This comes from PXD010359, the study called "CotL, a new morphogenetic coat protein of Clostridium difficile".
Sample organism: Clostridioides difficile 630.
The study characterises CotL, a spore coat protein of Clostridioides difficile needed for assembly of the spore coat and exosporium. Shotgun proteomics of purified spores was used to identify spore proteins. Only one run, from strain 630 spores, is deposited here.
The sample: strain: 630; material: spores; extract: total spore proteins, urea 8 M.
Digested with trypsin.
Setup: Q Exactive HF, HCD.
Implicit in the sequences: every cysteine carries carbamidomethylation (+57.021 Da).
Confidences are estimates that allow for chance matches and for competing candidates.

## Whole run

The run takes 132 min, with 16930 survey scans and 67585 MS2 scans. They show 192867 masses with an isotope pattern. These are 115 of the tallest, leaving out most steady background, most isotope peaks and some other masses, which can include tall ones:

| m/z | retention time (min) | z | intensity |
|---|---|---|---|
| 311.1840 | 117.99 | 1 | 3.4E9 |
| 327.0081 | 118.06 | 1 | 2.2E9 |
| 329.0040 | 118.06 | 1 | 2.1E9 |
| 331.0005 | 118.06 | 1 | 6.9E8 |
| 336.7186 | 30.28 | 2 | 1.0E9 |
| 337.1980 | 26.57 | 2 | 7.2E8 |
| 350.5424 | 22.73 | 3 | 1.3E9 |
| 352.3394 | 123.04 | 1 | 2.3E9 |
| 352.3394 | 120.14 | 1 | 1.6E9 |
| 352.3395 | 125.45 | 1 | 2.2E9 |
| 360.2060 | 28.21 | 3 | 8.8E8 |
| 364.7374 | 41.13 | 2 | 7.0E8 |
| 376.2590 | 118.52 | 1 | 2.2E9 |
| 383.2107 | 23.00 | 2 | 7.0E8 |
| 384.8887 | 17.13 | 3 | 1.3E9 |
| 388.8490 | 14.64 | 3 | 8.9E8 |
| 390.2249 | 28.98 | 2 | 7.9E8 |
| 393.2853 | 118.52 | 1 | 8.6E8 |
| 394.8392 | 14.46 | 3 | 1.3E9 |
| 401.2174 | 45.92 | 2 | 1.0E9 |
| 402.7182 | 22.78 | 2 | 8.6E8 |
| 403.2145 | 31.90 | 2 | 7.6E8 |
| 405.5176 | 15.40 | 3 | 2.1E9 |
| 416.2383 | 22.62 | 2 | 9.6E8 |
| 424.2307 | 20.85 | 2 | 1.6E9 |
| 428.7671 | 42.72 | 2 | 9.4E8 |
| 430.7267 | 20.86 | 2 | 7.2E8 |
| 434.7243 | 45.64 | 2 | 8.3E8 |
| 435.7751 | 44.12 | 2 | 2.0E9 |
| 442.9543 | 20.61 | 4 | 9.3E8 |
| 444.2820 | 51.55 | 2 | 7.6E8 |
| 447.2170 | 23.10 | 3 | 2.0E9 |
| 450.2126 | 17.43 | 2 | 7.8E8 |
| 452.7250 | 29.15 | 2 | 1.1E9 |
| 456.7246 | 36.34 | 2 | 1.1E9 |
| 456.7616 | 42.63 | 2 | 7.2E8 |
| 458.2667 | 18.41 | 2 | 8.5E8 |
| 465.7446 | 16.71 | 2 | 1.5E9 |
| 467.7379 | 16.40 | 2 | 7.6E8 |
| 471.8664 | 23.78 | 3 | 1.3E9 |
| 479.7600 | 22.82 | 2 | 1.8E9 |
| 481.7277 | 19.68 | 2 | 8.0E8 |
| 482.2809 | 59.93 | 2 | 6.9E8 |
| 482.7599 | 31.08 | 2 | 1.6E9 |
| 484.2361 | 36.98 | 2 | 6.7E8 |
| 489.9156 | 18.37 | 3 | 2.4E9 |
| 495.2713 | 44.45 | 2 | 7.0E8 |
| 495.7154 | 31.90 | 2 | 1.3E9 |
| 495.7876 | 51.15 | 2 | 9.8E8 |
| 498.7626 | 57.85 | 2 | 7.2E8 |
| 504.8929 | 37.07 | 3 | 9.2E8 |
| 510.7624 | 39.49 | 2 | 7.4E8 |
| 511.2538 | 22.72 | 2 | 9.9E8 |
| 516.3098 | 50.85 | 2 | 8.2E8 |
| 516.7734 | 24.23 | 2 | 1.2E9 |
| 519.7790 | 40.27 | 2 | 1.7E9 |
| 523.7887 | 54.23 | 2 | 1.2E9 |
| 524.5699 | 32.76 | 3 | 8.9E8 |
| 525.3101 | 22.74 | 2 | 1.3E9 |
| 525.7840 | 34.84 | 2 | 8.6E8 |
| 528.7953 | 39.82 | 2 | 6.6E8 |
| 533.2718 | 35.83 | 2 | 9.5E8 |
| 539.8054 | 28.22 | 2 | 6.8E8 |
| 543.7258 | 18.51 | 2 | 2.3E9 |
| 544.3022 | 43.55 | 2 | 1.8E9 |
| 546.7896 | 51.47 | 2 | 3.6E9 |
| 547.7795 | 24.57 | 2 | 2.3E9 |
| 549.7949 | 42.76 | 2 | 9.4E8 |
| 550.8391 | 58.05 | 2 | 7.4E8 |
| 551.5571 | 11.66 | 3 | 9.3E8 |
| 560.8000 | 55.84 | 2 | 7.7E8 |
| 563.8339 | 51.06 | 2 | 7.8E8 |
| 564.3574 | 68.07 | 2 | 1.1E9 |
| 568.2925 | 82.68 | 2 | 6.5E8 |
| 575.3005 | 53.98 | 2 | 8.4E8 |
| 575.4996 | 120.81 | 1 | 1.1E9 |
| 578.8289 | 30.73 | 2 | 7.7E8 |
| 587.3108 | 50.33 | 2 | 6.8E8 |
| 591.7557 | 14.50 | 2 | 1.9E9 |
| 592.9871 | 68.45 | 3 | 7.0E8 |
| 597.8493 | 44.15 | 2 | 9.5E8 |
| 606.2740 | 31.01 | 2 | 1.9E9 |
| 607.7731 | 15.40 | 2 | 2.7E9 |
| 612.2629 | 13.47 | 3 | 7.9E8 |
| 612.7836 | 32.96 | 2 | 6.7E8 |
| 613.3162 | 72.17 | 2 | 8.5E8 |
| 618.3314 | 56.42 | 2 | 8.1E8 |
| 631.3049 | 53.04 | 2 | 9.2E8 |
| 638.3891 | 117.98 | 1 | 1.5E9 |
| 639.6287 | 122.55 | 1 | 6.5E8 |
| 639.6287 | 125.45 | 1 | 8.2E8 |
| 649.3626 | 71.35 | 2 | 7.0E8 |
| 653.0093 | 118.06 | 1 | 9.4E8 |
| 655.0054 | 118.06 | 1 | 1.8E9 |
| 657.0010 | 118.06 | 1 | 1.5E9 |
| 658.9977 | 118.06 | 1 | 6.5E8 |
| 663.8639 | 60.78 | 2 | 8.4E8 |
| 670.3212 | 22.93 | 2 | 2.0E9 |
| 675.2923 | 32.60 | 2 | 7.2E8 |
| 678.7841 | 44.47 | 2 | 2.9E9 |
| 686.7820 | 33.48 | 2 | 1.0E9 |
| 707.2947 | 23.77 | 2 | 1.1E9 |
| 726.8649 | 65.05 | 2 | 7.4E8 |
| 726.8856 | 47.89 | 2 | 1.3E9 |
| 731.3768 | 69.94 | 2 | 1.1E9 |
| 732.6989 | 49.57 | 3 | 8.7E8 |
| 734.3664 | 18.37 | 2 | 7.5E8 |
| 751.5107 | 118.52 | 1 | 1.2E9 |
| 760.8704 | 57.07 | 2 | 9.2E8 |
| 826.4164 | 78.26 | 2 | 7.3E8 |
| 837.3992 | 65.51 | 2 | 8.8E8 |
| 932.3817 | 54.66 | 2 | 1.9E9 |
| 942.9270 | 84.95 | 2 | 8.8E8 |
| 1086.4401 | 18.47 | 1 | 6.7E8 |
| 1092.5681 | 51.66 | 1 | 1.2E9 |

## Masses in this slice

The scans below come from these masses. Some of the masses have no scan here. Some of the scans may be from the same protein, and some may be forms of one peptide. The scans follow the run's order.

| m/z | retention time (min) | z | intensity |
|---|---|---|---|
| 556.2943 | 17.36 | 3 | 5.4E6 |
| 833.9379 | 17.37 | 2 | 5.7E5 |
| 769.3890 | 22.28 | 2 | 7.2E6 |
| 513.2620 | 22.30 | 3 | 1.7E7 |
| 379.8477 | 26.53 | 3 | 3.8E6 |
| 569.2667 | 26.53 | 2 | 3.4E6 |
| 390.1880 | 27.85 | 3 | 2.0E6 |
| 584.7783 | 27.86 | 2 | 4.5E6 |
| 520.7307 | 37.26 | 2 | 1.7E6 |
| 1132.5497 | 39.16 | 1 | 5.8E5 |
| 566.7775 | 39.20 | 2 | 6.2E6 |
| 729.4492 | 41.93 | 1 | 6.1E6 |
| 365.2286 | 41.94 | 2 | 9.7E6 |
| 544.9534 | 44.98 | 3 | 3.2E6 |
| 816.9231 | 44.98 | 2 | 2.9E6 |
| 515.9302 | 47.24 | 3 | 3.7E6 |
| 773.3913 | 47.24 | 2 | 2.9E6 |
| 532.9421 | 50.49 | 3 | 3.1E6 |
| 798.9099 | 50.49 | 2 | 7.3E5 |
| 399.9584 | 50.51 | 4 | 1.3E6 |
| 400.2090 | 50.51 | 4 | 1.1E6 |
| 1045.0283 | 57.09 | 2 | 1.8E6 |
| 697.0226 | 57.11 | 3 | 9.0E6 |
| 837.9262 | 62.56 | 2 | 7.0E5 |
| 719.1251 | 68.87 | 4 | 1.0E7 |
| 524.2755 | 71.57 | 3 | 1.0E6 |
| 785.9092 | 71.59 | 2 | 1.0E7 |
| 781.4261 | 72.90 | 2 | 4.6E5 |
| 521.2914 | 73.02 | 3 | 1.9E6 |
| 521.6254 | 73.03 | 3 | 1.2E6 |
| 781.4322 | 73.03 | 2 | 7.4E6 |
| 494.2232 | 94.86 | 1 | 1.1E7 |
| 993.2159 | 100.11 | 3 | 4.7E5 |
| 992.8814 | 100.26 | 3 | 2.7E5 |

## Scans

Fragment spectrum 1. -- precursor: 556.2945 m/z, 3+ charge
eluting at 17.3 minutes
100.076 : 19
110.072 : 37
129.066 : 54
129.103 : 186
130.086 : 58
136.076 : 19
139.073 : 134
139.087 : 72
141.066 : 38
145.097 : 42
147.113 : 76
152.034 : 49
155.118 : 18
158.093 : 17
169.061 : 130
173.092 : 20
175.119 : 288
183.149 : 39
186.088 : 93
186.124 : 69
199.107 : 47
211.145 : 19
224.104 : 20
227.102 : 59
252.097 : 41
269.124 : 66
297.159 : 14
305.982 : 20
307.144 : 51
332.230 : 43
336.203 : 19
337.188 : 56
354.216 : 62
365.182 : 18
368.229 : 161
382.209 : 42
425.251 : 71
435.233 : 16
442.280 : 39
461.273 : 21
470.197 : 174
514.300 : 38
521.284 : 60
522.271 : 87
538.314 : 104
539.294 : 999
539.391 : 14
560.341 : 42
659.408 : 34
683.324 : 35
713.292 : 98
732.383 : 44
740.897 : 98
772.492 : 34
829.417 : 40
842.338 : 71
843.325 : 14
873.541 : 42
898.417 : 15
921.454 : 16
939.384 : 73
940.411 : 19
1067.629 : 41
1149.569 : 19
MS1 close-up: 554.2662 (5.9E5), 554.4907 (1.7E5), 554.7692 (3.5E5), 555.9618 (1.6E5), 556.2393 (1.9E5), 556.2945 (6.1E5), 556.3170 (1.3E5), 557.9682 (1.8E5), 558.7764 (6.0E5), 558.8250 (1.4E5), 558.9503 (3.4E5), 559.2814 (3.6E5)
Peak annotations: imm(H) 110.072; y1-H2O 129.103; y1-NH3 130.086; y1 147.113; a2 158.093; b2-NH3 169.061; b2 186.088; y3 332.230; y4 461.273; y5 560.341; y6 659.408; y15-NH3++ 732.383; y15++ 740.897; y7 772.492; y8 873.541; y10 1067.629
Ranked matches:
  GQGGNNAGHTLVVEGKK as its M+1 isotope, 0.99

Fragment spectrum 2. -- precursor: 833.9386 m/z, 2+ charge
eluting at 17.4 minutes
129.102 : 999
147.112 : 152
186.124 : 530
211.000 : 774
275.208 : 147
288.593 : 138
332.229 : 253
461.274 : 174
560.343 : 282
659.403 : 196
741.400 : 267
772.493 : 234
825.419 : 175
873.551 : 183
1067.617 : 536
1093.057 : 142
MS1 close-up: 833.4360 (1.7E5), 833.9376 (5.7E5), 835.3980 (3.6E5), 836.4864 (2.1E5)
Peak annotations: y1-H2O 129.102; y1 147.112; internal GK 186.124; y2 275.208; y3 332.229; y4 461.274; y5 560.343; y6 659.403; y7 772.493; y8 873.551; y10 1067.617
Ranked matches:
  GQGGNNAGHTLVVEGKK as its M+1 isotope, 0.98

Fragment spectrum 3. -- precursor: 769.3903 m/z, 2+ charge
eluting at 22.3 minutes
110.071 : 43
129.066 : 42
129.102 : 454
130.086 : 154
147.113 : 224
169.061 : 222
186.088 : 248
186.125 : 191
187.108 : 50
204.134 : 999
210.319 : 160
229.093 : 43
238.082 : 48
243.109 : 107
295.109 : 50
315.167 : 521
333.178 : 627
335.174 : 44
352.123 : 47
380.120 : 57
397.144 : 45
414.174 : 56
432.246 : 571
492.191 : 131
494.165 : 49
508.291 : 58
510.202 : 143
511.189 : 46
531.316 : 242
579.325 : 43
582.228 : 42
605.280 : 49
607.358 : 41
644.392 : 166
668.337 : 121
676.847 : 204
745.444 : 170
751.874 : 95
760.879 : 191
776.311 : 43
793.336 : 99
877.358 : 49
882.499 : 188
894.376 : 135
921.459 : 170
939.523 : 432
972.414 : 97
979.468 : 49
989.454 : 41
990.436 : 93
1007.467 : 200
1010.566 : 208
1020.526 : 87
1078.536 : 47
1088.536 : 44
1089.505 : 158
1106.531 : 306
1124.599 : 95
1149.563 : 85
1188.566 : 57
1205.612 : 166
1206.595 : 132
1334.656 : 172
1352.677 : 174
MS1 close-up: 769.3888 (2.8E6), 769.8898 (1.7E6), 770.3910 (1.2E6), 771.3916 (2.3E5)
Peak annotations: imm(H) 110.071; internal AG 129.066; y1-H2O 129.102; y1-NH3 130.086; y1 147.113; b2-NH3 169.061; b2 186.088; y2-H2O 186.125; y2-NH3 187.108; y2 204.134; internal NN 229.093; b3 243.109; y3-H2O 315.167; y3 333.178; b5-NH3 397.144; b5 414.174; y4 432.246; b6-H2O 510.202; b6-NH3 511.189; y5 531.316; b7-NH3 582.228; y6 644.392; y14-NH3++ 668.337; y14++ 676.847; y7 745.444; precursor-NH3++ 760.879; b9-NH3 776.311; b9 793.336; b10-NH3 877.358; y8 882.499; b10 894.376; y9 939.523; a11 979.468; b11-H2O 989.454; b11-NH3 990.436; b11 1007.467; y10 1010.566; a12 1078.536; b12-H2O 1088.536; b12-NH3 1089.505; b12 1106.531; y11 1124.599; b13-NH3 1188.566; b13 1205.612; b14 1334.656; y14 1352.677
Ranked matches:
  GQGGNNAGHTLVVEGK, 0.99

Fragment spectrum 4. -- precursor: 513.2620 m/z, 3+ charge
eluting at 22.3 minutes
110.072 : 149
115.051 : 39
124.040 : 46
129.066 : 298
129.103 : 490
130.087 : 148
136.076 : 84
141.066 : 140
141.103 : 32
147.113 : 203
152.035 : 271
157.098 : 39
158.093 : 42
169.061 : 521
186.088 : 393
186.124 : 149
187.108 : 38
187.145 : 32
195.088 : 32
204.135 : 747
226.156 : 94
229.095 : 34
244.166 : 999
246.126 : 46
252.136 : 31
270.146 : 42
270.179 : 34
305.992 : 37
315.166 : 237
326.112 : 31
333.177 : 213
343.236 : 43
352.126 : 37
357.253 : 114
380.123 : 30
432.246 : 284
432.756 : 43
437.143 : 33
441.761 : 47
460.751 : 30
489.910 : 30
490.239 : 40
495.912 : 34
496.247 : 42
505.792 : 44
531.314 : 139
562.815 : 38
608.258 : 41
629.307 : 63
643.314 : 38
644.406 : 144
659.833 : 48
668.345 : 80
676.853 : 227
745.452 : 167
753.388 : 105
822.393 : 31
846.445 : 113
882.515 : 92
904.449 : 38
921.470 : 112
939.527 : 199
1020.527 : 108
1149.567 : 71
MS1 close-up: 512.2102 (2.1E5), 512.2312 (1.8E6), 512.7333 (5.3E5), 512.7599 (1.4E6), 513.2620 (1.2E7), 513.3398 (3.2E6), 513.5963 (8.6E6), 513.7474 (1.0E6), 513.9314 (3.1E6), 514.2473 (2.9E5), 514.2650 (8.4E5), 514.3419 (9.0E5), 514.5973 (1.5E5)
The same neutral mass as scan 3, at another charge and at about the same time. Shared peaks include scan 3's y3, y4, y5, y6, y7, y8, y9 and y14++.
Peak annotations: imm(H) 110.072; internal GG 115.051; internal AG 129.066; y1-H2O 129.103; y1-NH3 130.087; y1 147.113; a2 158.093; b2-NH3 169.061; b2 186.088; y2-H2O 186.124; y2-NH3 187.108; internal GH 195.088; y2 204.135; internal NN 229.095; y3-H2O 315.166; y3 333.177; y4 432.246; y8-H2O++ 432.756; y8++ 441.761; y10++ 505.792; y5 531.314; y11++ 562.815; y6 644.406; y14-NH3++ 668.345; y14++ 676.853; y7 745.452; y8 882.515; y9 939.527
Ranked matches:
  GQGGNNAGHTLVVEGK, 0.99

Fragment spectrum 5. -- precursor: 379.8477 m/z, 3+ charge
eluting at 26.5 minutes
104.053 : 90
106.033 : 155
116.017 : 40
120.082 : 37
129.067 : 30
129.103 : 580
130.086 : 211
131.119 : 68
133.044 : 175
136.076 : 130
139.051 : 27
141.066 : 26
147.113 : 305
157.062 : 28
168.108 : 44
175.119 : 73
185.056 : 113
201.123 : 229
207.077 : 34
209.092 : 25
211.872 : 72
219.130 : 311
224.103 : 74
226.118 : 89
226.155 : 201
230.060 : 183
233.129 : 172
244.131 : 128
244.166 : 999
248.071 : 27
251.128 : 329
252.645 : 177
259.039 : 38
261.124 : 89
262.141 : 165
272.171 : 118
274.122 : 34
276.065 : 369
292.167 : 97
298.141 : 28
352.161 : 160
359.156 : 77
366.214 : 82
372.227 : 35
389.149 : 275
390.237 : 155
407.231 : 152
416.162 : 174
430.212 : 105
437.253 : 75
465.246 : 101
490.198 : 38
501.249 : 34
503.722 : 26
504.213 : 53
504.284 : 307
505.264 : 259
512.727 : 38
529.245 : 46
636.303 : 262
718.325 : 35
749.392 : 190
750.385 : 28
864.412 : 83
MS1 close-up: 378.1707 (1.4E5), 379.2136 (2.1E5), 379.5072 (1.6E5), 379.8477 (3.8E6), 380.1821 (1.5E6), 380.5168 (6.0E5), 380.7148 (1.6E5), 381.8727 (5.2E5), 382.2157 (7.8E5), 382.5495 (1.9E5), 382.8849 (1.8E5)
Peak annotations: imm(M) 104.053; y1-H2O 129.103; y1-NH3 130.086; imm(C(cam)) 133.044; y1 147.113; y2-H2O 244.131; y2 262.141; b2 274.122; internal DKD 359.156; y3-H2O 372.227; b3 389.149; y3 390.237; internal MDKD 490.198; y8-H2O++ 503.722; y8-NH3++ 504.213; y4 505.264; y8++ 512.727; y5 636.303; y6 749.392; y7 864.412
Ranked matches:
  ICDLMDKDK, 0.99

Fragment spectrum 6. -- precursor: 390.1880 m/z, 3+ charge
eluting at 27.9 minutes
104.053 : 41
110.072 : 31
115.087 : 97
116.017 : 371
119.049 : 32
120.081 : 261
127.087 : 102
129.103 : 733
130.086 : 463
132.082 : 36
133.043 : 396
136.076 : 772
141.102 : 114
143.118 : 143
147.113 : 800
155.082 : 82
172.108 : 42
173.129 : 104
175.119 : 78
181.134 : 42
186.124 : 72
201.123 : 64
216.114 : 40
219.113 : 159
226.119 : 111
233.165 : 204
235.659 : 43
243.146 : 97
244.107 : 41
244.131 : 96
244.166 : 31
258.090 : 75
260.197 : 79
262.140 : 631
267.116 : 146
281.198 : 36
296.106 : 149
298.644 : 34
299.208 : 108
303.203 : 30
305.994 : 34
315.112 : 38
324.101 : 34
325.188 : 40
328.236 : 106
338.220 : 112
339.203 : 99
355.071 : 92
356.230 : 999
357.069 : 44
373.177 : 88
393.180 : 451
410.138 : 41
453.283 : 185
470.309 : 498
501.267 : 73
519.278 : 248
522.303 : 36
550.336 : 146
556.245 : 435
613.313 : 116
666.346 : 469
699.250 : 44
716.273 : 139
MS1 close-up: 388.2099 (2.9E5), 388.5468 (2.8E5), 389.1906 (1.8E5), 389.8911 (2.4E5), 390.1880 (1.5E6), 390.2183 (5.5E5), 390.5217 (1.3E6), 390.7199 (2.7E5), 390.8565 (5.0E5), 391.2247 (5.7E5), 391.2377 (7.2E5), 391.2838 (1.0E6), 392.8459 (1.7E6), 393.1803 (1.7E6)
Peak annotations: imm(M) 104.053; internal GP-CO 127.087; y1-H2O 129.103; y1-NH3 130.086; imm(C(cam)) 133.043; imm(Y) 136.076; b3-H2O++ 141.102; y1 147.113; internal GP 155.082; b2 186.124; y2-H2O 244.131; internal PC 258.090; y2 262.140; b3-H2O 281.198; internal CY-CO 296.106; b6-NH3++ 298.644; b3 299.208; internal GPC 315.112; internal CY 324.101; internal GIGP 325.188; a4 328.236; b4-H2O 338.220; b4-NH3 339.203; b4 356.230; y3 393.180; internal YMD 410.138; b5 453.283; y4 556.245; b6 613.313; y5-NH3 699.250; y5 716.273
Ranked matches:
  KGIGPCYMDK, 0.99

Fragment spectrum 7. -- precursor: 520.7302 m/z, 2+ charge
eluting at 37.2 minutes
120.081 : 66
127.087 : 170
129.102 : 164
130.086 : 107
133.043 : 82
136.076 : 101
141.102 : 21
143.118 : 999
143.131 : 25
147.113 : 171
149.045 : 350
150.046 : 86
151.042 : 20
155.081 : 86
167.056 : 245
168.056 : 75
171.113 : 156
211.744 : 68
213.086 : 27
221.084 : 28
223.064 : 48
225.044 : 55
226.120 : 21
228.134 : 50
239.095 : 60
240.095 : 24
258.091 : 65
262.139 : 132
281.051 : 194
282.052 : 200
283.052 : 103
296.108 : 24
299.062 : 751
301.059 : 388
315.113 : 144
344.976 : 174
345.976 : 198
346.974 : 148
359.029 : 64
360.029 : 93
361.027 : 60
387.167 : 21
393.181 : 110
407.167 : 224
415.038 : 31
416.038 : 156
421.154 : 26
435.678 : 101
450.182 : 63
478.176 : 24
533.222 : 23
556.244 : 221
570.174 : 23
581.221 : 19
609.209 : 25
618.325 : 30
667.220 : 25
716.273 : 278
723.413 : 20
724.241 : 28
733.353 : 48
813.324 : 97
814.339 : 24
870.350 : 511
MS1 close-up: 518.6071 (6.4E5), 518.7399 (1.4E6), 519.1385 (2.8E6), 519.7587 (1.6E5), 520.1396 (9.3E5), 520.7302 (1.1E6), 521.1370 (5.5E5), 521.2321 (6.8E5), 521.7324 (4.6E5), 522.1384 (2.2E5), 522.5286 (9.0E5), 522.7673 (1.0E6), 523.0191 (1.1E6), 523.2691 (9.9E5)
Relative to scan 6, this peptide measures about 128.10 Da lighter. The peaks in common include that scan's y1, y2, y3, y4 and y5. Moved by the same mass: that scan's b3 to 171.113 (b2 here), b4 to 228.134 (b3 here).
Peak annotations: y1-H2O 129.102; y1-NH3 130.086; imm(C(cam)) 133.043; imm(Y) 136.076; a2 143.118; y1 147.113; b2 171.113; b3 228.134; y2 262.139; internal GPC 315.113; y3 393.181; y6++ 407.167; internal PCY 421.154; y7++ 435.678; internal GPCY 478.176; y4 556.244; internal PCYMD 667.220; y5 716.273; y6 813.324; y7 870.350
Ranked matches:
  GIGPCYMDK, 0.99

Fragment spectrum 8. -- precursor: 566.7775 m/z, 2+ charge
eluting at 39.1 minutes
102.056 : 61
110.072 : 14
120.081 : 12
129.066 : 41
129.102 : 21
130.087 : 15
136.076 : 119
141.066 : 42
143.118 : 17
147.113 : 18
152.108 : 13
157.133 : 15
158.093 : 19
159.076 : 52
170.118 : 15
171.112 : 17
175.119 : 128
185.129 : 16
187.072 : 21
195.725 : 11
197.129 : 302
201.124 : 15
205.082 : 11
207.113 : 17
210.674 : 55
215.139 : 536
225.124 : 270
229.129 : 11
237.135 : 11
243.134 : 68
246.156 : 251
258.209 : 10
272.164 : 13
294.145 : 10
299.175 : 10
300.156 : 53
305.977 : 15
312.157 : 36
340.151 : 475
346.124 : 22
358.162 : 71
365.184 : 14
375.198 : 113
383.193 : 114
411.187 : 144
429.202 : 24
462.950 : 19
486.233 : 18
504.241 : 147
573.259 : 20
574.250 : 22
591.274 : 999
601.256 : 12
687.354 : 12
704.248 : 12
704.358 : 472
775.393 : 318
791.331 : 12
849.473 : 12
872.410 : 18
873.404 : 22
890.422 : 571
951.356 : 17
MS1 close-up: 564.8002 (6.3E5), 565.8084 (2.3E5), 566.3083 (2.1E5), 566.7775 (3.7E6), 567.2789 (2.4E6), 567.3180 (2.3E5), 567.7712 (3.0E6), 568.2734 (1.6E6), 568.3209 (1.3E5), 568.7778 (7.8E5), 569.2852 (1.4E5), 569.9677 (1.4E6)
Peak annotations: a1 102.056; internal AL-CO 157.133; y1-NH3 158.093; internal DA-CO 159.076; y1 175.119; internal AL 185.129; internal DA 187.072; internal LS 201.124; a2 215.139; b2-H2O 225.124; y2-NH3 229.129; b2 243.134; y2 246.156; internal LDA 300.156; b3-H2O 340.151; internal SEE 346.124; b3 358.162; y3 375.198; b4-H2O 411.187; b4 429.202; y4-H2O 486.233; y4 504.241; y5-H2O 573.259; y5-NH3 574.250; y5 591.274; y6 704.358; y7 775.393; y8-H2O 872.410; y8 890.422
Ranked matches:
  ELDALSEEAR, 0.99

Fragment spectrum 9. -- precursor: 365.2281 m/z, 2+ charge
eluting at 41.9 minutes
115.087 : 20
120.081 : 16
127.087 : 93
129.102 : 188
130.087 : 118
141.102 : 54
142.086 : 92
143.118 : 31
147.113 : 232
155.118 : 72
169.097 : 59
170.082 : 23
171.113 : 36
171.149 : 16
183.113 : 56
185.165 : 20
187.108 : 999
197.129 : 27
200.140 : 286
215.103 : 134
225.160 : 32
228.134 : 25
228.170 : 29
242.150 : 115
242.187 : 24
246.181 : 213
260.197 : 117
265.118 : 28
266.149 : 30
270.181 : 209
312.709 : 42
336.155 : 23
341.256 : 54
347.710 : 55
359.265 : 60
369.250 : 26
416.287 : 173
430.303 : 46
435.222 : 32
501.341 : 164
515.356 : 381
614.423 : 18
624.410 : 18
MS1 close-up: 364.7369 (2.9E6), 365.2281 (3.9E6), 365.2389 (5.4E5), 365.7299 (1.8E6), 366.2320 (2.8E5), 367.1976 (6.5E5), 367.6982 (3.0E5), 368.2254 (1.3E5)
Peak annotations: y1-H2O 129.102; y1-NH3 130.087; internal GI-CO 143.118; y1 147.113; internal GI 171.113; a2 187.108; b2 215.103; y2-H2O 228.170; y2 246.181; internal VGI 270.181; y3-H2O 341.256; y3 359.265; internal VVGI 369.250; y4 416.287; y5 515.356; y6 614.423
Ranked matches:
  DVVGIVK, 0.99

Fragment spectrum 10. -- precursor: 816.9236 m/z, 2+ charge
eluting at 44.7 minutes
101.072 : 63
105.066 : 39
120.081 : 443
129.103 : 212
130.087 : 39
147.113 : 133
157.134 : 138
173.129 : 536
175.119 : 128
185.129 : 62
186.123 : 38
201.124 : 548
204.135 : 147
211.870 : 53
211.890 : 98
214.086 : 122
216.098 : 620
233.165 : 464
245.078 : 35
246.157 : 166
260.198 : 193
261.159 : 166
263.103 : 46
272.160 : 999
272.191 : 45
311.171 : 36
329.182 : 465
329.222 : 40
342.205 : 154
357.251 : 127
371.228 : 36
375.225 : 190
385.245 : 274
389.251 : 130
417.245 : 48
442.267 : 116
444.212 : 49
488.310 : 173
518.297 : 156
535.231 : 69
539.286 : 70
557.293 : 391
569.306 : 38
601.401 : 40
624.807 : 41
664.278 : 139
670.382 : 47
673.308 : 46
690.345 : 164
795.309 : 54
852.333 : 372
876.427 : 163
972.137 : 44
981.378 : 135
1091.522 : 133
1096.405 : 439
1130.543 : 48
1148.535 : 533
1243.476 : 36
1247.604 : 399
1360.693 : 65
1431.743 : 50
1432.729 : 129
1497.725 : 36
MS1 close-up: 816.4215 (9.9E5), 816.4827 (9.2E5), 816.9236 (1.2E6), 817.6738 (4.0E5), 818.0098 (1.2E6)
Peak annotations: imm(Q) 101.072; y1-H2O 129.103; y1-NH3 130.087; y1 147.113; internal AI-CO 157.134; a2 173.129; internal AI 185.129; y2-H2O 186.123; b2 201.124; y2 204.135; internal SQ 216.098; internal DE 245.078; b3 272.160; a4 357.251; b4 385.245; y4 389.251; y5 518.297; y7-NH3 673.308; y7 690.345; y8 876.427; y10 1091.522; y11 1148.535; y12 1247.604; y13 1360.693; y14 1431.743
Ranked matches:
  TVAIVGSQWGDEGKGK as its M+1 isotope, 0.99

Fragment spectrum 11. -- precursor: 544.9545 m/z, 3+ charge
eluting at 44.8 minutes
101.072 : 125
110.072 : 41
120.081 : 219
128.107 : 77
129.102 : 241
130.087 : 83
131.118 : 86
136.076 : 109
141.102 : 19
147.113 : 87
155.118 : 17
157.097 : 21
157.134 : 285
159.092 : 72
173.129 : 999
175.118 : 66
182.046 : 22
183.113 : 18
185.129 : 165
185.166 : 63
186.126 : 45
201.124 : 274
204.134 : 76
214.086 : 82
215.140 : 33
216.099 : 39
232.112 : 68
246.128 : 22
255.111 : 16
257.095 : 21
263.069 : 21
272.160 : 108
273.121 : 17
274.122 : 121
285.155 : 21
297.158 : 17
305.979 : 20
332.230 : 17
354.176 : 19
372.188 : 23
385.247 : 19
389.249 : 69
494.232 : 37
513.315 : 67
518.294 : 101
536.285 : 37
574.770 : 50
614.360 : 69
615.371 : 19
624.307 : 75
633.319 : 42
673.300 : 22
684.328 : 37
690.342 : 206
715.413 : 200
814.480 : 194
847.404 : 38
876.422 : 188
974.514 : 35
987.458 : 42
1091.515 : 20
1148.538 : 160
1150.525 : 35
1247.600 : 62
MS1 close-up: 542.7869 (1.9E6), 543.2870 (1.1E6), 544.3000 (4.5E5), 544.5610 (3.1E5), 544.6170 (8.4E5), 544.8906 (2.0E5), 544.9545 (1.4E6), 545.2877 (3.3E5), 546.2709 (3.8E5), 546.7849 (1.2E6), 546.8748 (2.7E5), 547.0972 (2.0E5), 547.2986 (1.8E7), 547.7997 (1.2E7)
Peak annotations: imm(Q) 101.072; y1-H2O 129.102; y1-NH3 130.087; y1 147.113; internal VG 157.097; internal AI-CO 157.134; imm(W) 159.092; a2 173.129; b2-H2O 183.113; internal AI 185.129; y2-H2O 186.126; b2 201.124; y2 204.134; internal SQ 216.099; internal GSQ-H2O 255.111; b3 272.160; internal GSQ 273.121; y3 332.230; internal VGSQ 372.188; b4 385.247; y4 389.249; y9-NH3++ 494.232; y5 518.294; y11++ 574.770; y12++ 624.307; y6 633.319; y7 690.342; y8 876.422; y9-NH3 987.458; y10 1091.515; y11 1148.538; y12 1247.600
Ranked matches:
  TVAIVGSQWGDEGKGK as its M+1 isotope, 0.99

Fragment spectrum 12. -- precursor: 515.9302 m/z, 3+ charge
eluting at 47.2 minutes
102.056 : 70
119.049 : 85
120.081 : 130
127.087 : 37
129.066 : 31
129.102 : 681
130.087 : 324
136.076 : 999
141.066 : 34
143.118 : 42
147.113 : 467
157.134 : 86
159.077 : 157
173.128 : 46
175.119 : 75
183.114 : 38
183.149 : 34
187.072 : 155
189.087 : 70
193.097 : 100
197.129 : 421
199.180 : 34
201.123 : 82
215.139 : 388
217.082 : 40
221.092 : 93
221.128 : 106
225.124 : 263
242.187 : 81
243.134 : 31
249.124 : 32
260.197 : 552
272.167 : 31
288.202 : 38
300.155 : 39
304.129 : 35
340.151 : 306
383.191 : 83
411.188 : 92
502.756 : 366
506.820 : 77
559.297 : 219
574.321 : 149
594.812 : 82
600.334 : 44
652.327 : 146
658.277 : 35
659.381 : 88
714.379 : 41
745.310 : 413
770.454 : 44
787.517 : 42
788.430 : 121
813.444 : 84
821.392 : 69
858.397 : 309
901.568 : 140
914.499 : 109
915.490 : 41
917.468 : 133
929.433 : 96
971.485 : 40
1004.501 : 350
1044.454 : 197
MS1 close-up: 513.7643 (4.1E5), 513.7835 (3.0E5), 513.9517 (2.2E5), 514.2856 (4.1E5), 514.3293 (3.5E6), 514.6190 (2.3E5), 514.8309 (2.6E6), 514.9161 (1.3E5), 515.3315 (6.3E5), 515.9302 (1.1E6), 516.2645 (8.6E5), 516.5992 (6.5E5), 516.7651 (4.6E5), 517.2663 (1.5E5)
Relative to scan 8, the neutral mass is about 413.23 Da heavier. Recurring here: that scan's b2. Shifted by that mass: scan 8's y2 to 659.381 (y6 here), y3 to 788.430 (y7 here), y4 to 917.468 (y8 here), y5 to 1004.501 (y9 here).
Peak annotations: a1 102.056; y1-H2O 129.102; y1-NH3 130.087; y1 147.113; internal DA-CO 159.077; internal LS-CO 173.128; internal LS-H2O 183.114; internal DA 187.072; internal SE-CO 189.087; internal LS 201.123; a2 215.139; internal SE 217.082; b2-H2O 225.124; y2-H2O 242.187; b2 243.134; y2 260.197; internal LDA 300.155; b3-H2O 340.151; b4-H2O 411.188; y9++ 502.756; y10++ 559.297; y11++ 594.812; y12++ 652.327; y6 659.381; y7 788.430; y8 917.468; y9 1004.501
Ranked matches:
  ELDALSEEARGDLK, 0.99

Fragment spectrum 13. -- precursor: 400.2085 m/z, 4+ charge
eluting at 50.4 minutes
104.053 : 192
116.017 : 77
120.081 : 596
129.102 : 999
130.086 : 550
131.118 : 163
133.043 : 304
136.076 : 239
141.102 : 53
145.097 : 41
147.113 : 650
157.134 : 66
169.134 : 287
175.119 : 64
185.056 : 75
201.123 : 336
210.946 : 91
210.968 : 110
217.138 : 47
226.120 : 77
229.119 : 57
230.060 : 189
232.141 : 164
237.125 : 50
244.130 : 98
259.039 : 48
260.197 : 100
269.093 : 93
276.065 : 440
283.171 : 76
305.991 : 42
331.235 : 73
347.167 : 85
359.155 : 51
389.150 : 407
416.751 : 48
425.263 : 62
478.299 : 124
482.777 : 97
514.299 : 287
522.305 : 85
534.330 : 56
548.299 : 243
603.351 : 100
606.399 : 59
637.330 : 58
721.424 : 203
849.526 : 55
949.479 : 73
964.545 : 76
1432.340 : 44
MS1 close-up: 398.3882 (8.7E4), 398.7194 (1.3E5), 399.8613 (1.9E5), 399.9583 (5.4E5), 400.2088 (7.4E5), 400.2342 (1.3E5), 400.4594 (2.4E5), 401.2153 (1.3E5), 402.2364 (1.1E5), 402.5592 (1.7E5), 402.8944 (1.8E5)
Peak annotations: imm(M) 104.053; imm(F) 120.081; y1-H2O 129.102; y1-NH3 130.086; imm(C(cam)) 133.043; y1 147.113; internal DL-CO 201.123; internal DL 229.119; internal DK 244.130; y2 260.197; internal CD 276.065; y3 331.235; internal DKD 359.155; b3 389.150; y7-NH3++ 416.751; y7++ 425.263; y4 478.299; y8++ 482.777; y9++ 548.299; y5 606.399; y6 721.424; y7 849.526; y8 964.545
Ranked matches:
  ICDLMDKDKFAIK as its M+1 isotope, 0.99

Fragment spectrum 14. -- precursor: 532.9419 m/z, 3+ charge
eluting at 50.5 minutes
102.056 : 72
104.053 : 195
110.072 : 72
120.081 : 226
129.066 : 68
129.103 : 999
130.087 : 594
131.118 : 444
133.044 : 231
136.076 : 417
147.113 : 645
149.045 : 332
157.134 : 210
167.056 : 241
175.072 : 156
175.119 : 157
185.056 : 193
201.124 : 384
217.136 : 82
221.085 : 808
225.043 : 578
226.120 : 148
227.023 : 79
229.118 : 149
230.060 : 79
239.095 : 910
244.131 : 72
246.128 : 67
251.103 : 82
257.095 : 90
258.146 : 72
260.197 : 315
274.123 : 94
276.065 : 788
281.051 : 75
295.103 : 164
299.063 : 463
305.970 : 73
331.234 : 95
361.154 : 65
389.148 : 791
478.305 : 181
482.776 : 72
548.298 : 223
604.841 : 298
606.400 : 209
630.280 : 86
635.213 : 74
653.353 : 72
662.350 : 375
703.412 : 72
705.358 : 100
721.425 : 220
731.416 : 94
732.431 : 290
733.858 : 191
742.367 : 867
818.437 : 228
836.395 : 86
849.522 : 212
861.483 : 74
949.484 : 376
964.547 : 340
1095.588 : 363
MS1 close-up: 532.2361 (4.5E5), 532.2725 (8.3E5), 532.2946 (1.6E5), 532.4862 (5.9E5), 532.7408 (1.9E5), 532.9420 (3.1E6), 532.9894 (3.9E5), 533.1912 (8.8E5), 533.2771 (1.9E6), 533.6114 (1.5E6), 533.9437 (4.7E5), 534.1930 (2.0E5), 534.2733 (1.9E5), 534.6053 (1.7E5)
Against scan 5, the neutral mass is about 459.28 Da heavier. Recurring here: scan 5's b2, b3 and y1. Shifted by that mass, divided by the ion's charge: scan 5's y2 to 721.425 (y6 here), y3 to 849.522 (y7 here), y4 to 964.547 (y8 here), y5 to 1095.588 (y9 here), y8++ to 742.367 (y12++ here).
Peak annotations: imm(M) 104.053; imm(F) 120.081; y1-H2O 129.103; y1-NH3 130.087; imm(C(cam)) 133.044; y1 147.113; internal DL-CO 201.124; internal DL 229.118; internal DK 244.131; a2 246.128; y2 260.197; b2 274.123; internal CD 276.065; y3 331.234; a3 361.154; b3 389.148; y4 478.305; y8++ 482.776; y9++ 548.298; y10++ 604.841; y5 606.400; y11-H2O++ 653.353; y11++ 662.350; y6-H2O 703.412; y6 721.425; y12-NH3++ 733.858; y12++ 742.367; y7 849.522; y8 964.547; y9 1095.588
Ranked matches:
  ICDLMDKDKFAIK, 0.99

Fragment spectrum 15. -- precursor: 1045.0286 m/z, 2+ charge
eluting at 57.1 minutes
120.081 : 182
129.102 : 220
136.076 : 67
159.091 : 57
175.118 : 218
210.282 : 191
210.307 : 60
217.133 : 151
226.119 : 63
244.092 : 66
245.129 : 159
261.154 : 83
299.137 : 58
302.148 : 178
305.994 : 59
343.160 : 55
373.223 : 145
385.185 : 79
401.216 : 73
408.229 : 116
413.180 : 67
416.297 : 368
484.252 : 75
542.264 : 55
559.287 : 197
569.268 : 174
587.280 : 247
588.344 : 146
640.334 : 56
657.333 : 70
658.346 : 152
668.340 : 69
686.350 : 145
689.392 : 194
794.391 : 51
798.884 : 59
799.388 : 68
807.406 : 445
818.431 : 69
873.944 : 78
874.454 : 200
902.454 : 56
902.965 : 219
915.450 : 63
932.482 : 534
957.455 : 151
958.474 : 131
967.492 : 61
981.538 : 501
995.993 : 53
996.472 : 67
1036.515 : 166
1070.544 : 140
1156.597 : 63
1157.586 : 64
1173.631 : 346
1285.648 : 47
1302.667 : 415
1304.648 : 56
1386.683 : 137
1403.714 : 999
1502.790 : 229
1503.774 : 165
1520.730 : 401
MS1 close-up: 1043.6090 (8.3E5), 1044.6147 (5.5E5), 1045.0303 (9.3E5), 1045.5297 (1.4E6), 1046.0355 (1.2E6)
Peak annotations: imm(F) 120.081; a2 129.102; y1 175.118; internal PF-CO 217.133; internal NE 244.092; internal PF 245.129; internal GPF 302.148; b4 343.160; internal GPFV 401.216; y3 416.297; a6 559.287; b6-H2O 569.268; b6 587.280; y5 588.344; b7-H2O 668.340; b7 686.350; y6 689.392; y7 818.431; y15++ 873.944; y16++ 902.454; y8-NH3 915.450; y8 932.482; y17-NH3++ 958.474; precursor-NH3++ 1036.515; y10-NH3 1156.597; b11 1157.586; y10 1173.631; y11-NH3 1285.648; y11 1302.667; y12-NH3 1386.683; y12 1403.714; y13 1502.790
Ranked matches:
  VGEGPFVTEQINETGDKIR, 0.99

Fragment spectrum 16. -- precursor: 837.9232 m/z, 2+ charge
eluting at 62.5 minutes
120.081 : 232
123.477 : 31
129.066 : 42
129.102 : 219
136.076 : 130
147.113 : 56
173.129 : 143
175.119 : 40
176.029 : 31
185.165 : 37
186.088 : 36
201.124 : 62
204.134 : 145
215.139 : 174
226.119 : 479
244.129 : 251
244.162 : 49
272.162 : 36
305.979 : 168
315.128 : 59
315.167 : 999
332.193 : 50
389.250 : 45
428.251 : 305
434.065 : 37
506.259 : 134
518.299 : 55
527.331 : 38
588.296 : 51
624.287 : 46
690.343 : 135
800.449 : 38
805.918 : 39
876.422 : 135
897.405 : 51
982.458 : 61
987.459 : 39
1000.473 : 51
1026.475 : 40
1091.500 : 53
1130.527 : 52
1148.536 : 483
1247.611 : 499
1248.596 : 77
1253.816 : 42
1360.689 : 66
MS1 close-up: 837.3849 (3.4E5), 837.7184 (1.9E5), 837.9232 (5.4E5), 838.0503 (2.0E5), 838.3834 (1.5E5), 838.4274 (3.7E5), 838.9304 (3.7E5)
Peak annotations: y1-H2O 129.102; y1 147.113; y2 204.134; b2-H2O 226.119; b2 244.129; b3 315.167; y4 389.250; b4 428.251; y5 518.299; y7 690.343; y8 876.422; y9-NH3 987.459; y11-H2O 1130.527; y11 1148.536; y12 1247.611; y13 1360.689
Ranked matches:
  [Carbamyl]-TVAIVGSQWGDEGKGK, 0.90

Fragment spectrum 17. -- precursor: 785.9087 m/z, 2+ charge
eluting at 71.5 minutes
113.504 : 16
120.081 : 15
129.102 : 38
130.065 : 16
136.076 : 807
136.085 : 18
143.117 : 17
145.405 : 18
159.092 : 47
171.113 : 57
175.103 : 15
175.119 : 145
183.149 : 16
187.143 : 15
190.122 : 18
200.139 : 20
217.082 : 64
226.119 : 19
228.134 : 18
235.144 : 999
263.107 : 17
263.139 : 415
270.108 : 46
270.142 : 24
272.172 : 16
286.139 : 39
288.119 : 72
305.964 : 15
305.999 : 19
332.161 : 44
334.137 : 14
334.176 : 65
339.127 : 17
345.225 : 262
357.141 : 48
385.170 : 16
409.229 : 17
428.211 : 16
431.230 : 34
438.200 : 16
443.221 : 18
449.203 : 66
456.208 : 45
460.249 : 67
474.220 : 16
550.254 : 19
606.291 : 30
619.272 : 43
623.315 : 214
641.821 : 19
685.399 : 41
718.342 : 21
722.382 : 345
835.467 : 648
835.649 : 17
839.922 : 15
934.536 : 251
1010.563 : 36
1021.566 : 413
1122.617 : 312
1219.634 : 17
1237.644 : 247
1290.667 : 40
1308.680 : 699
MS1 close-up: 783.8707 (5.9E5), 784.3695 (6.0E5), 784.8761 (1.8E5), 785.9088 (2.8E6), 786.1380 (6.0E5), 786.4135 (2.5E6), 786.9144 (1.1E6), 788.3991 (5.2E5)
Peak annotations: imm(Y) 136.076; internal VA-CO 143.117; internal VA 171.113; y1 175.119; internal DT 217.082; a2 235.144; b2 263.139; internal ADT-H2O 270.108; internal VAD 286.139; internal ADT 288.119; b3 334.176; y3 345.225; y7-H2O++ 409.229; y4-NH3 443.221; b4 449.203; y4 460.249; b5 550.254; y5-NH3 606.291; b6-H2O 619.272; y5 623.315; b7-H2O 718.342; y6 722.382; y7 835.467; y8 934.536; y9 1021.566; y10 1122.617; y11-H2O 1219.634; y11 1237.644; y12-H2O 1290.667; y12 1308.680
Ranked matches:
  YVADTSVIVYDAVR, 0.99

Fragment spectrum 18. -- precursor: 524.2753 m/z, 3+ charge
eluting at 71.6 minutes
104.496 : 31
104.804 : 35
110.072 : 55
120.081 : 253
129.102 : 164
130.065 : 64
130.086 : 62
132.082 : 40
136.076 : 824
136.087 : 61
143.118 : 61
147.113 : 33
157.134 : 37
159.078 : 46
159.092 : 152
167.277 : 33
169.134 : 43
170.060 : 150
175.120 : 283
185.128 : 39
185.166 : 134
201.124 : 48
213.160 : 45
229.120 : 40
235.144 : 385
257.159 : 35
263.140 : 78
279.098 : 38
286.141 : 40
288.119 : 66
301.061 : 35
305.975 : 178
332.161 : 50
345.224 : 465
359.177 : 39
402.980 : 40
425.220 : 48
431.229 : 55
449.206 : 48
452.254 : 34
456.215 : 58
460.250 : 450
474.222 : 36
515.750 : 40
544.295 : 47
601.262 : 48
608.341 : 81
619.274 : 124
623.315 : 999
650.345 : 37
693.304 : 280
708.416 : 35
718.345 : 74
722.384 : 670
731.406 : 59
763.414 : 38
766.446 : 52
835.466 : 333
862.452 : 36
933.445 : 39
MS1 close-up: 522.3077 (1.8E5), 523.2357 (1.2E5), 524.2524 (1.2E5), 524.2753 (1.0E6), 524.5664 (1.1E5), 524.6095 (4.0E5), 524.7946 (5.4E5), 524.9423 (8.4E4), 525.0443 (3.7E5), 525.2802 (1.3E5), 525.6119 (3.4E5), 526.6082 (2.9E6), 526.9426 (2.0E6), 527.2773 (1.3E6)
Same neutral mass as scan 17, in a different charge state and at about the same time. Recurring here: that scan's b2, b4, y1, y3, y4, y5, y6 and y7.
Peak annotations: imm(Y) 136.076; y1 175.120; internal VI-CO 185.166; internal VI 213.160; a2 235.144; y2-NH3 257.159; b2 263.140; internal YD 279.098; internal VAD 286.141; internal ADT 288.119; y3 345.224; b4 449.206; y4 460.250; b6-H2O 619.274; y5 623.315; b7-H2O 718.345; y6 722.384; y7 835.466
Ranked matches:
  YVADTSVIVYDAVR, 0.99

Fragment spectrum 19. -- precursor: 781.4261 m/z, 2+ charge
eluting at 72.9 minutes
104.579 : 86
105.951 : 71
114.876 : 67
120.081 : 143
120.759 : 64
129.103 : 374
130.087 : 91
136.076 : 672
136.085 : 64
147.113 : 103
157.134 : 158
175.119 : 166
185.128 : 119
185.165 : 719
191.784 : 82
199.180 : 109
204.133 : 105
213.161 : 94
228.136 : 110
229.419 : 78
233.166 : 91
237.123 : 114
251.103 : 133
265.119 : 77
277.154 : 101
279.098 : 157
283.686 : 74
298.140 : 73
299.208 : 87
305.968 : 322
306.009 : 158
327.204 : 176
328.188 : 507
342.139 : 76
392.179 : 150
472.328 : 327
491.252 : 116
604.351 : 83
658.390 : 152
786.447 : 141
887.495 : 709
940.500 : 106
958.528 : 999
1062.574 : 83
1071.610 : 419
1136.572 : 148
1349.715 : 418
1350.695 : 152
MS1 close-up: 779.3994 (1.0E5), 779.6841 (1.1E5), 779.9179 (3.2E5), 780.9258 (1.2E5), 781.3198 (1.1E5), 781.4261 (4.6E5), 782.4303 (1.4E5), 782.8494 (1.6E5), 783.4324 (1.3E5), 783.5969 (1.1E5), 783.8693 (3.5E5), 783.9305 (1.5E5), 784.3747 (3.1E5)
Peak annotations: imm(Y) 136.076; internal LA-CO 157.134; y1 175.119; internal LA 185.128; a2 185.165; b2 213.161; internal DY-CO 251.103; internal YL 277.154; internal DY 279.098; b3 328.188; y4 472.328; b4 491.252; y6 658.390; y7 786.447; y8 887.495; y9 958.528; y10 1071.610; y12 1349.715
Ranked matches:
  VIDYLATQADVVVR, 0.90

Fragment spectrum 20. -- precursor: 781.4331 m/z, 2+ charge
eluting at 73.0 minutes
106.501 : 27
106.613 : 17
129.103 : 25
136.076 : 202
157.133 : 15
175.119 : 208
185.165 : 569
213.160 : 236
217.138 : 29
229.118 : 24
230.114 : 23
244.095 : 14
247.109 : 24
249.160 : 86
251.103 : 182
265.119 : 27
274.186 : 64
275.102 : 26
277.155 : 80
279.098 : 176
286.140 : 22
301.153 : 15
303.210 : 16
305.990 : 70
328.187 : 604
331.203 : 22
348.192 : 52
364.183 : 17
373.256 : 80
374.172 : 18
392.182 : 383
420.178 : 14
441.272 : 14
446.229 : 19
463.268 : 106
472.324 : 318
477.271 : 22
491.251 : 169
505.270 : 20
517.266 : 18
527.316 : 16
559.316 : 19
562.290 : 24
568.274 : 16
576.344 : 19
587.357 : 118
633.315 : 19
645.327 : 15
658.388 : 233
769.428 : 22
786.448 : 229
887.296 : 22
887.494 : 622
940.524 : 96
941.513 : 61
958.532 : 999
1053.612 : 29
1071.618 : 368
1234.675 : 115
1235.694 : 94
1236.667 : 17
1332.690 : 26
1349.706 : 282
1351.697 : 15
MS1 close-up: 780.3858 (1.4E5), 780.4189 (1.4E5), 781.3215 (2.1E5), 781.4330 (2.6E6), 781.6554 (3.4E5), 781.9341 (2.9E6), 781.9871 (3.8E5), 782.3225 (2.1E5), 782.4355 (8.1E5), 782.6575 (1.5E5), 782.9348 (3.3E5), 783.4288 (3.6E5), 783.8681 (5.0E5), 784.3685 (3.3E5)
Same precursor as scan 19 and at about the same time. The peaks in common include scan 19's y1, y4, y6, y7, y8, y9, y10 and y12.
Peak annotations: imm(Y) 136.076; y1 175.119; a2 185.165; b2 213.160; internal ID 229.118; internal TQ 230.114; internal YL-CO 249.160; internal DY-CO 251.103; y2 274.186; internal YL 277.155; internal DY 279.098; internal ADV 286.140; internal ATQ 301.153; b3 328.187; internal YLA 348.192; y3 373.256; internal IDY 392.182; y4 472.324; b4 491.251; y5 587.357; y6 658.388; y7 786.448; y8 887.494; y9-H2O 940.524; y9-NH3 941.513; y9 958.532; y10-H2O 1053.612; y10 1071.618; y11 1234.675; y12-NH3 1332.690; y12 1349.706
Ranked matches:
  VIDYLATQADVVVR, 0.99

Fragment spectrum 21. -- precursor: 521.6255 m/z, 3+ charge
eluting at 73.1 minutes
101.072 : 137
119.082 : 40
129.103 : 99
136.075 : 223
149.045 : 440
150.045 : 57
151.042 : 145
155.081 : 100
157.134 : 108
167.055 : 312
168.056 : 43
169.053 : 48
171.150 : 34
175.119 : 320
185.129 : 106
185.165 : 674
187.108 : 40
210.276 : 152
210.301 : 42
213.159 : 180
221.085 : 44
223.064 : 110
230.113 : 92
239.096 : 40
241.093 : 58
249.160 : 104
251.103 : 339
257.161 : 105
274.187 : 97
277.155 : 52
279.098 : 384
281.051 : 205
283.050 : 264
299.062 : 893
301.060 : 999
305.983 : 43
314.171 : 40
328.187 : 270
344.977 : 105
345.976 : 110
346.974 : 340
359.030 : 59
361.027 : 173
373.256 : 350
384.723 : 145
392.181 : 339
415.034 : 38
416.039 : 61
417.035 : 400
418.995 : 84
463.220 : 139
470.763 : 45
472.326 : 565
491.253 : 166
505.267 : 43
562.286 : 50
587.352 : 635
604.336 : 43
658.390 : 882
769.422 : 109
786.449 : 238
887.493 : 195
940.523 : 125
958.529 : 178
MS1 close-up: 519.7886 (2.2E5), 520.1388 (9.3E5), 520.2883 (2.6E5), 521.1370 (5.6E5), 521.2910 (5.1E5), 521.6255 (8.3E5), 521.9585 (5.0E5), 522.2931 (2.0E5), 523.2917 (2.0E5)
Peak annotations: imm(Q) 101.072; imm(Y) 136.075; internal LA-CO 157.134; y1 175.119; internal LA 185.129; a2 185.165; b2 213.159; internal TQ 230.113; internal YL-CO 249.160; internal DY-CO 251.103; y2-NH3 257.161; y2 274.187; internal YL 277.155; internal DY 279.098; internal DVV 314.171; b3 328.187; y3 373.256; y7-H2O++ 384.723; internal IDY 392.181; internal DYLA 463.220; y9-H2O++ 470.763; y4 472.326; b4 491.253; internal IDYL 505.267; y5 587.352; b5 604.336; y6 658.390; y7-NH3 769.422; y7 786.449; y8 887.493; y9-H2O 940.523; y9 958.529
Ranked matches:
  VIDYLATQADVVVR as its M+1 isotope, 0.99

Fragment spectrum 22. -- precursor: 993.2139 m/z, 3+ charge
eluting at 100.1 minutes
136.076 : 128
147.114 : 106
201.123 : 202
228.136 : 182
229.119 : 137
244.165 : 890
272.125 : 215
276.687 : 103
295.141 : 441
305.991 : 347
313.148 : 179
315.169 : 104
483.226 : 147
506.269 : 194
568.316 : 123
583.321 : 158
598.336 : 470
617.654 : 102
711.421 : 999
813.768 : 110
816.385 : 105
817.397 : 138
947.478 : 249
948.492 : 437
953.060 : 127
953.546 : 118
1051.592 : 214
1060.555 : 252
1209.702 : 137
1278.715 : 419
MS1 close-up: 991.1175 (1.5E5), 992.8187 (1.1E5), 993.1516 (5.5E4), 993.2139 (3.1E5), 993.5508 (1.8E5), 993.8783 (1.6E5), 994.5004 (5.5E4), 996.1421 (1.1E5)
Peak annotations: imm(Y) 136.076; y1 147.114; internal TV 201.123; internal LN 228.136; y2 244.165; internal PNT-H2O 295.141; internal PNT 313.148; internal NTV 315.169; y4 506.269; b5 598.336; b6 711.421; y9 947.478; b10 1051.592; y10 1060.555; b12 1278.715
Ranked matches:
  YALHLIPSGVLNPNTVNIIGN[Deamidated]GIVFDPK as its M+1 isotope, 0.90

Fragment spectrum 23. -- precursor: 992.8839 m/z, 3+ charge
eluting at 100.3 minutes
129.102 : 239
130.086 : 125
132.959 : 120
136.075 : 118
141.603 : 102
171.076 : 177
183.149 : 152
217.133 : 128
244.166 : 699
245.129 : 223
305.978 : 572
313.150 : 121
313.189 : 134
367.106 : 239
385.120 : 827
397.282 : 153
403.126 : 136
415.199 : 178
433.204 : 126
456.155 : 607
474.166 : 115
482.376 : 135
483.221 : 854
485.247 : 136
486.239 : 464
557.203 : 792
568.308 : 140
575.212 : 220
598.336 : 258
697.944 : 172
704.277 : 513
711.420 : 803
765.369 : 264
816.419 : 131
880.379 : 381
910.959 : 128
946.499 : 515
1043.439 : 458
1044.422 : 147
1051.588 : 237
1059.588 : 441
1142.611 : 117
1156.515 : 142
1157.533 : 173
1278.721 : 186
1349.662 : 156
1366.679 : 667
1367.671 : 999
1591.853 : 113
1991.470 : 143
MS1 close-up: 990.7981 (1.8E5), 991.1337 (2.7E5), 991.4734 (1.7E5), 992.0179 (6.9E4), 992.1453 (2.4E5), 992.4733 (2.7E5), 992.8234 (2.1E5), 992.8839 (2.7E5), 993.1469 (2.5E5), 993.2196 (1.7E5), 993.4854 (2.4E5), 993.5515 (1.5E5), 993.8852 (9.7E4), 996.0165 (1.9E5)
Peak annotations: y1-H2O 129.102; y1-NH3 130.086; imm(Y) 136.075; y2 244.166; internal PNT 313.150; b4 485.247; internal PSGVLN 568.308; b5 598.336; b6 711.420; y9 946.499; b10 1051.588; y10 1059.588; b12 1278.721
Ranked matches:
  YALHLIPSGVLNPNTVNIIGNGIVFDPK as its M+1 isotope, 0.80
  YALHLIPSGVLNPN[Deamidated]TVNIIGNGIVFDPK, 0.05
A deamidated peptide is hard to tell from a heavier isotope of the unmodified one.

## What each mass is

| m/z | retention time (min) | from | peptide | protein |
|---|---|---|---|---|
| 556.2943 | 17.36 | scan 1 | GQGGNNAGHTLVVEGKK as its M+1 isotope | purA |
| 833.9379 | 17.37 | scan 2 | GQGGNNAGHTLVVEGKK as its M+1 isotope | purA |
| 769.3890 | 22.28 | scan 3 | GQGGNNAGHTLVVEGK | purA |
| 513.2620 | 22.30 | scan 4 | GQGGNNAGHTLVVEGK | purA |
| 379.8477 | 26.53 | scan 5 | ICDLMDKDK | purA |
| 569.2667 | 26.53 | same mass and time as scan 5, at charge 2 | ICDLMDKDK | purA |
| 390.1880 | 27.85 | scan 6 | KGIGPCYMDK | purA |
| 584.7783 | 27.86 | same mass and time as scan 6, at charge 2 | KGIGPCYMDK | purA |
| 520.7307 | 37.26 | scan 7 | GIGPCYMDK | purA |
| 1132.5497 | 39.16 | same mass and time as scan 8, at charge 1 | ELDALSEEAR | purA |
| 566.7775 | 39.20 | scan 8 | ELDALSEEAR | purA |
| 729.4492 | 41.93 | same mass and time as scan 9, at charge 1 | DVVGIVK | purA |
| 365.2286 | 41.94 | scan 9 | DVVGIVK | purA |
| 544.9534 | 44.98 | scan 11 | TVAIVGSQWGDEGKGK as its M+1 isotope | purA |
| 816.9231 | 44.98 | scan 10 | TVAIVGSQWGDEGKGK as its M+1 isotope | purA |
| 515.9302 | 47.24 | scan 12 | ELDALSEEARGDLK | purA |
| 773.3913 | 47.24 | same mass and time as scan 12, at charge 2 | ELDALSEEARGDLK | purA |
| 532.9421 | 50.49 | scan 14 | ICDLMDKDKFAIK | purA |
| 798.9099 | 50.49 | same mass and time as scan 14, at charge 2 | ICDLMDKDKFAIK | purA |
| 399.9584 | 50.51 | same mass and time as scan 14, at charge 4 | ICDLMDKDKFAIK | purA |
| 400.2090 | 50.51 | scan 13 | ICDLMDKDKFAIK as its M+1 isotope | purA |
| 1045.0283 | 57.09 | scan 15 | VGEGPFVTEQINETGDKIR | purA |
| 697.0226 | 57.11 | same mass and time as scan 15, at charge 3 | VGEGPFVTEQINETGDKIR | purA |
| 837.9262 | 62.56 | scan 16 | [Carbamyl]-TVAIVGSQWGDEGKGK | purA |
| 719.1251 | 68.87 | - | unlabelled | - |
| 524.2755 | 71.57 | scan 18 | YVADTSVIVYDAVR | purA |
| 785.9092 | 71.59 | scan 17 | YVADTSVIVYDAVR | purA |
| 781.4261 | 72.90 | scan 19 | VIDYLATQADVVVR | purA |
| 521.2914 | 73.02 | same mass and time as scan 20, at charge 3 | VIDYLATQADVVVR | purA |
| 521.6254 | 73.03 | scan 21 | VIDYLATQADVVVR as its M+1 isotope | purA |
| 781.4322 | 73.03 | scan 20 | VIDYLATQADVVVR | purA |
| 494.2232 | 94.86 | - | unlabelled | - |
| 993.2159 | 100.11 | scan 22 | YALHLIPSGVLNPNTVNIIGN[Deamidated]GIVFDPK as its M+1 isotope | purA |
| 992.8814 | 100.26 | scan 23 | YALHLIPSGVLNPNTVNIIGNGIVFDPK as its M+1 isotope (uncertain) | purA |

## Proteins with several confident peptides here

- Scans 1, 2, 3, 4, 5, 6, 7, 8, 9, 10, 11, 12, 13, 14, 15, 16, 17, 18, 19, 20, 21, 22 and 23: 14 peptides of Adenylosuccinate synthetase (purA, Q181Q7). These scans cover residues 3-77, 111-124, 130-139, 147-159, 200-213, 261-267 and 273-291 of its 429 residues.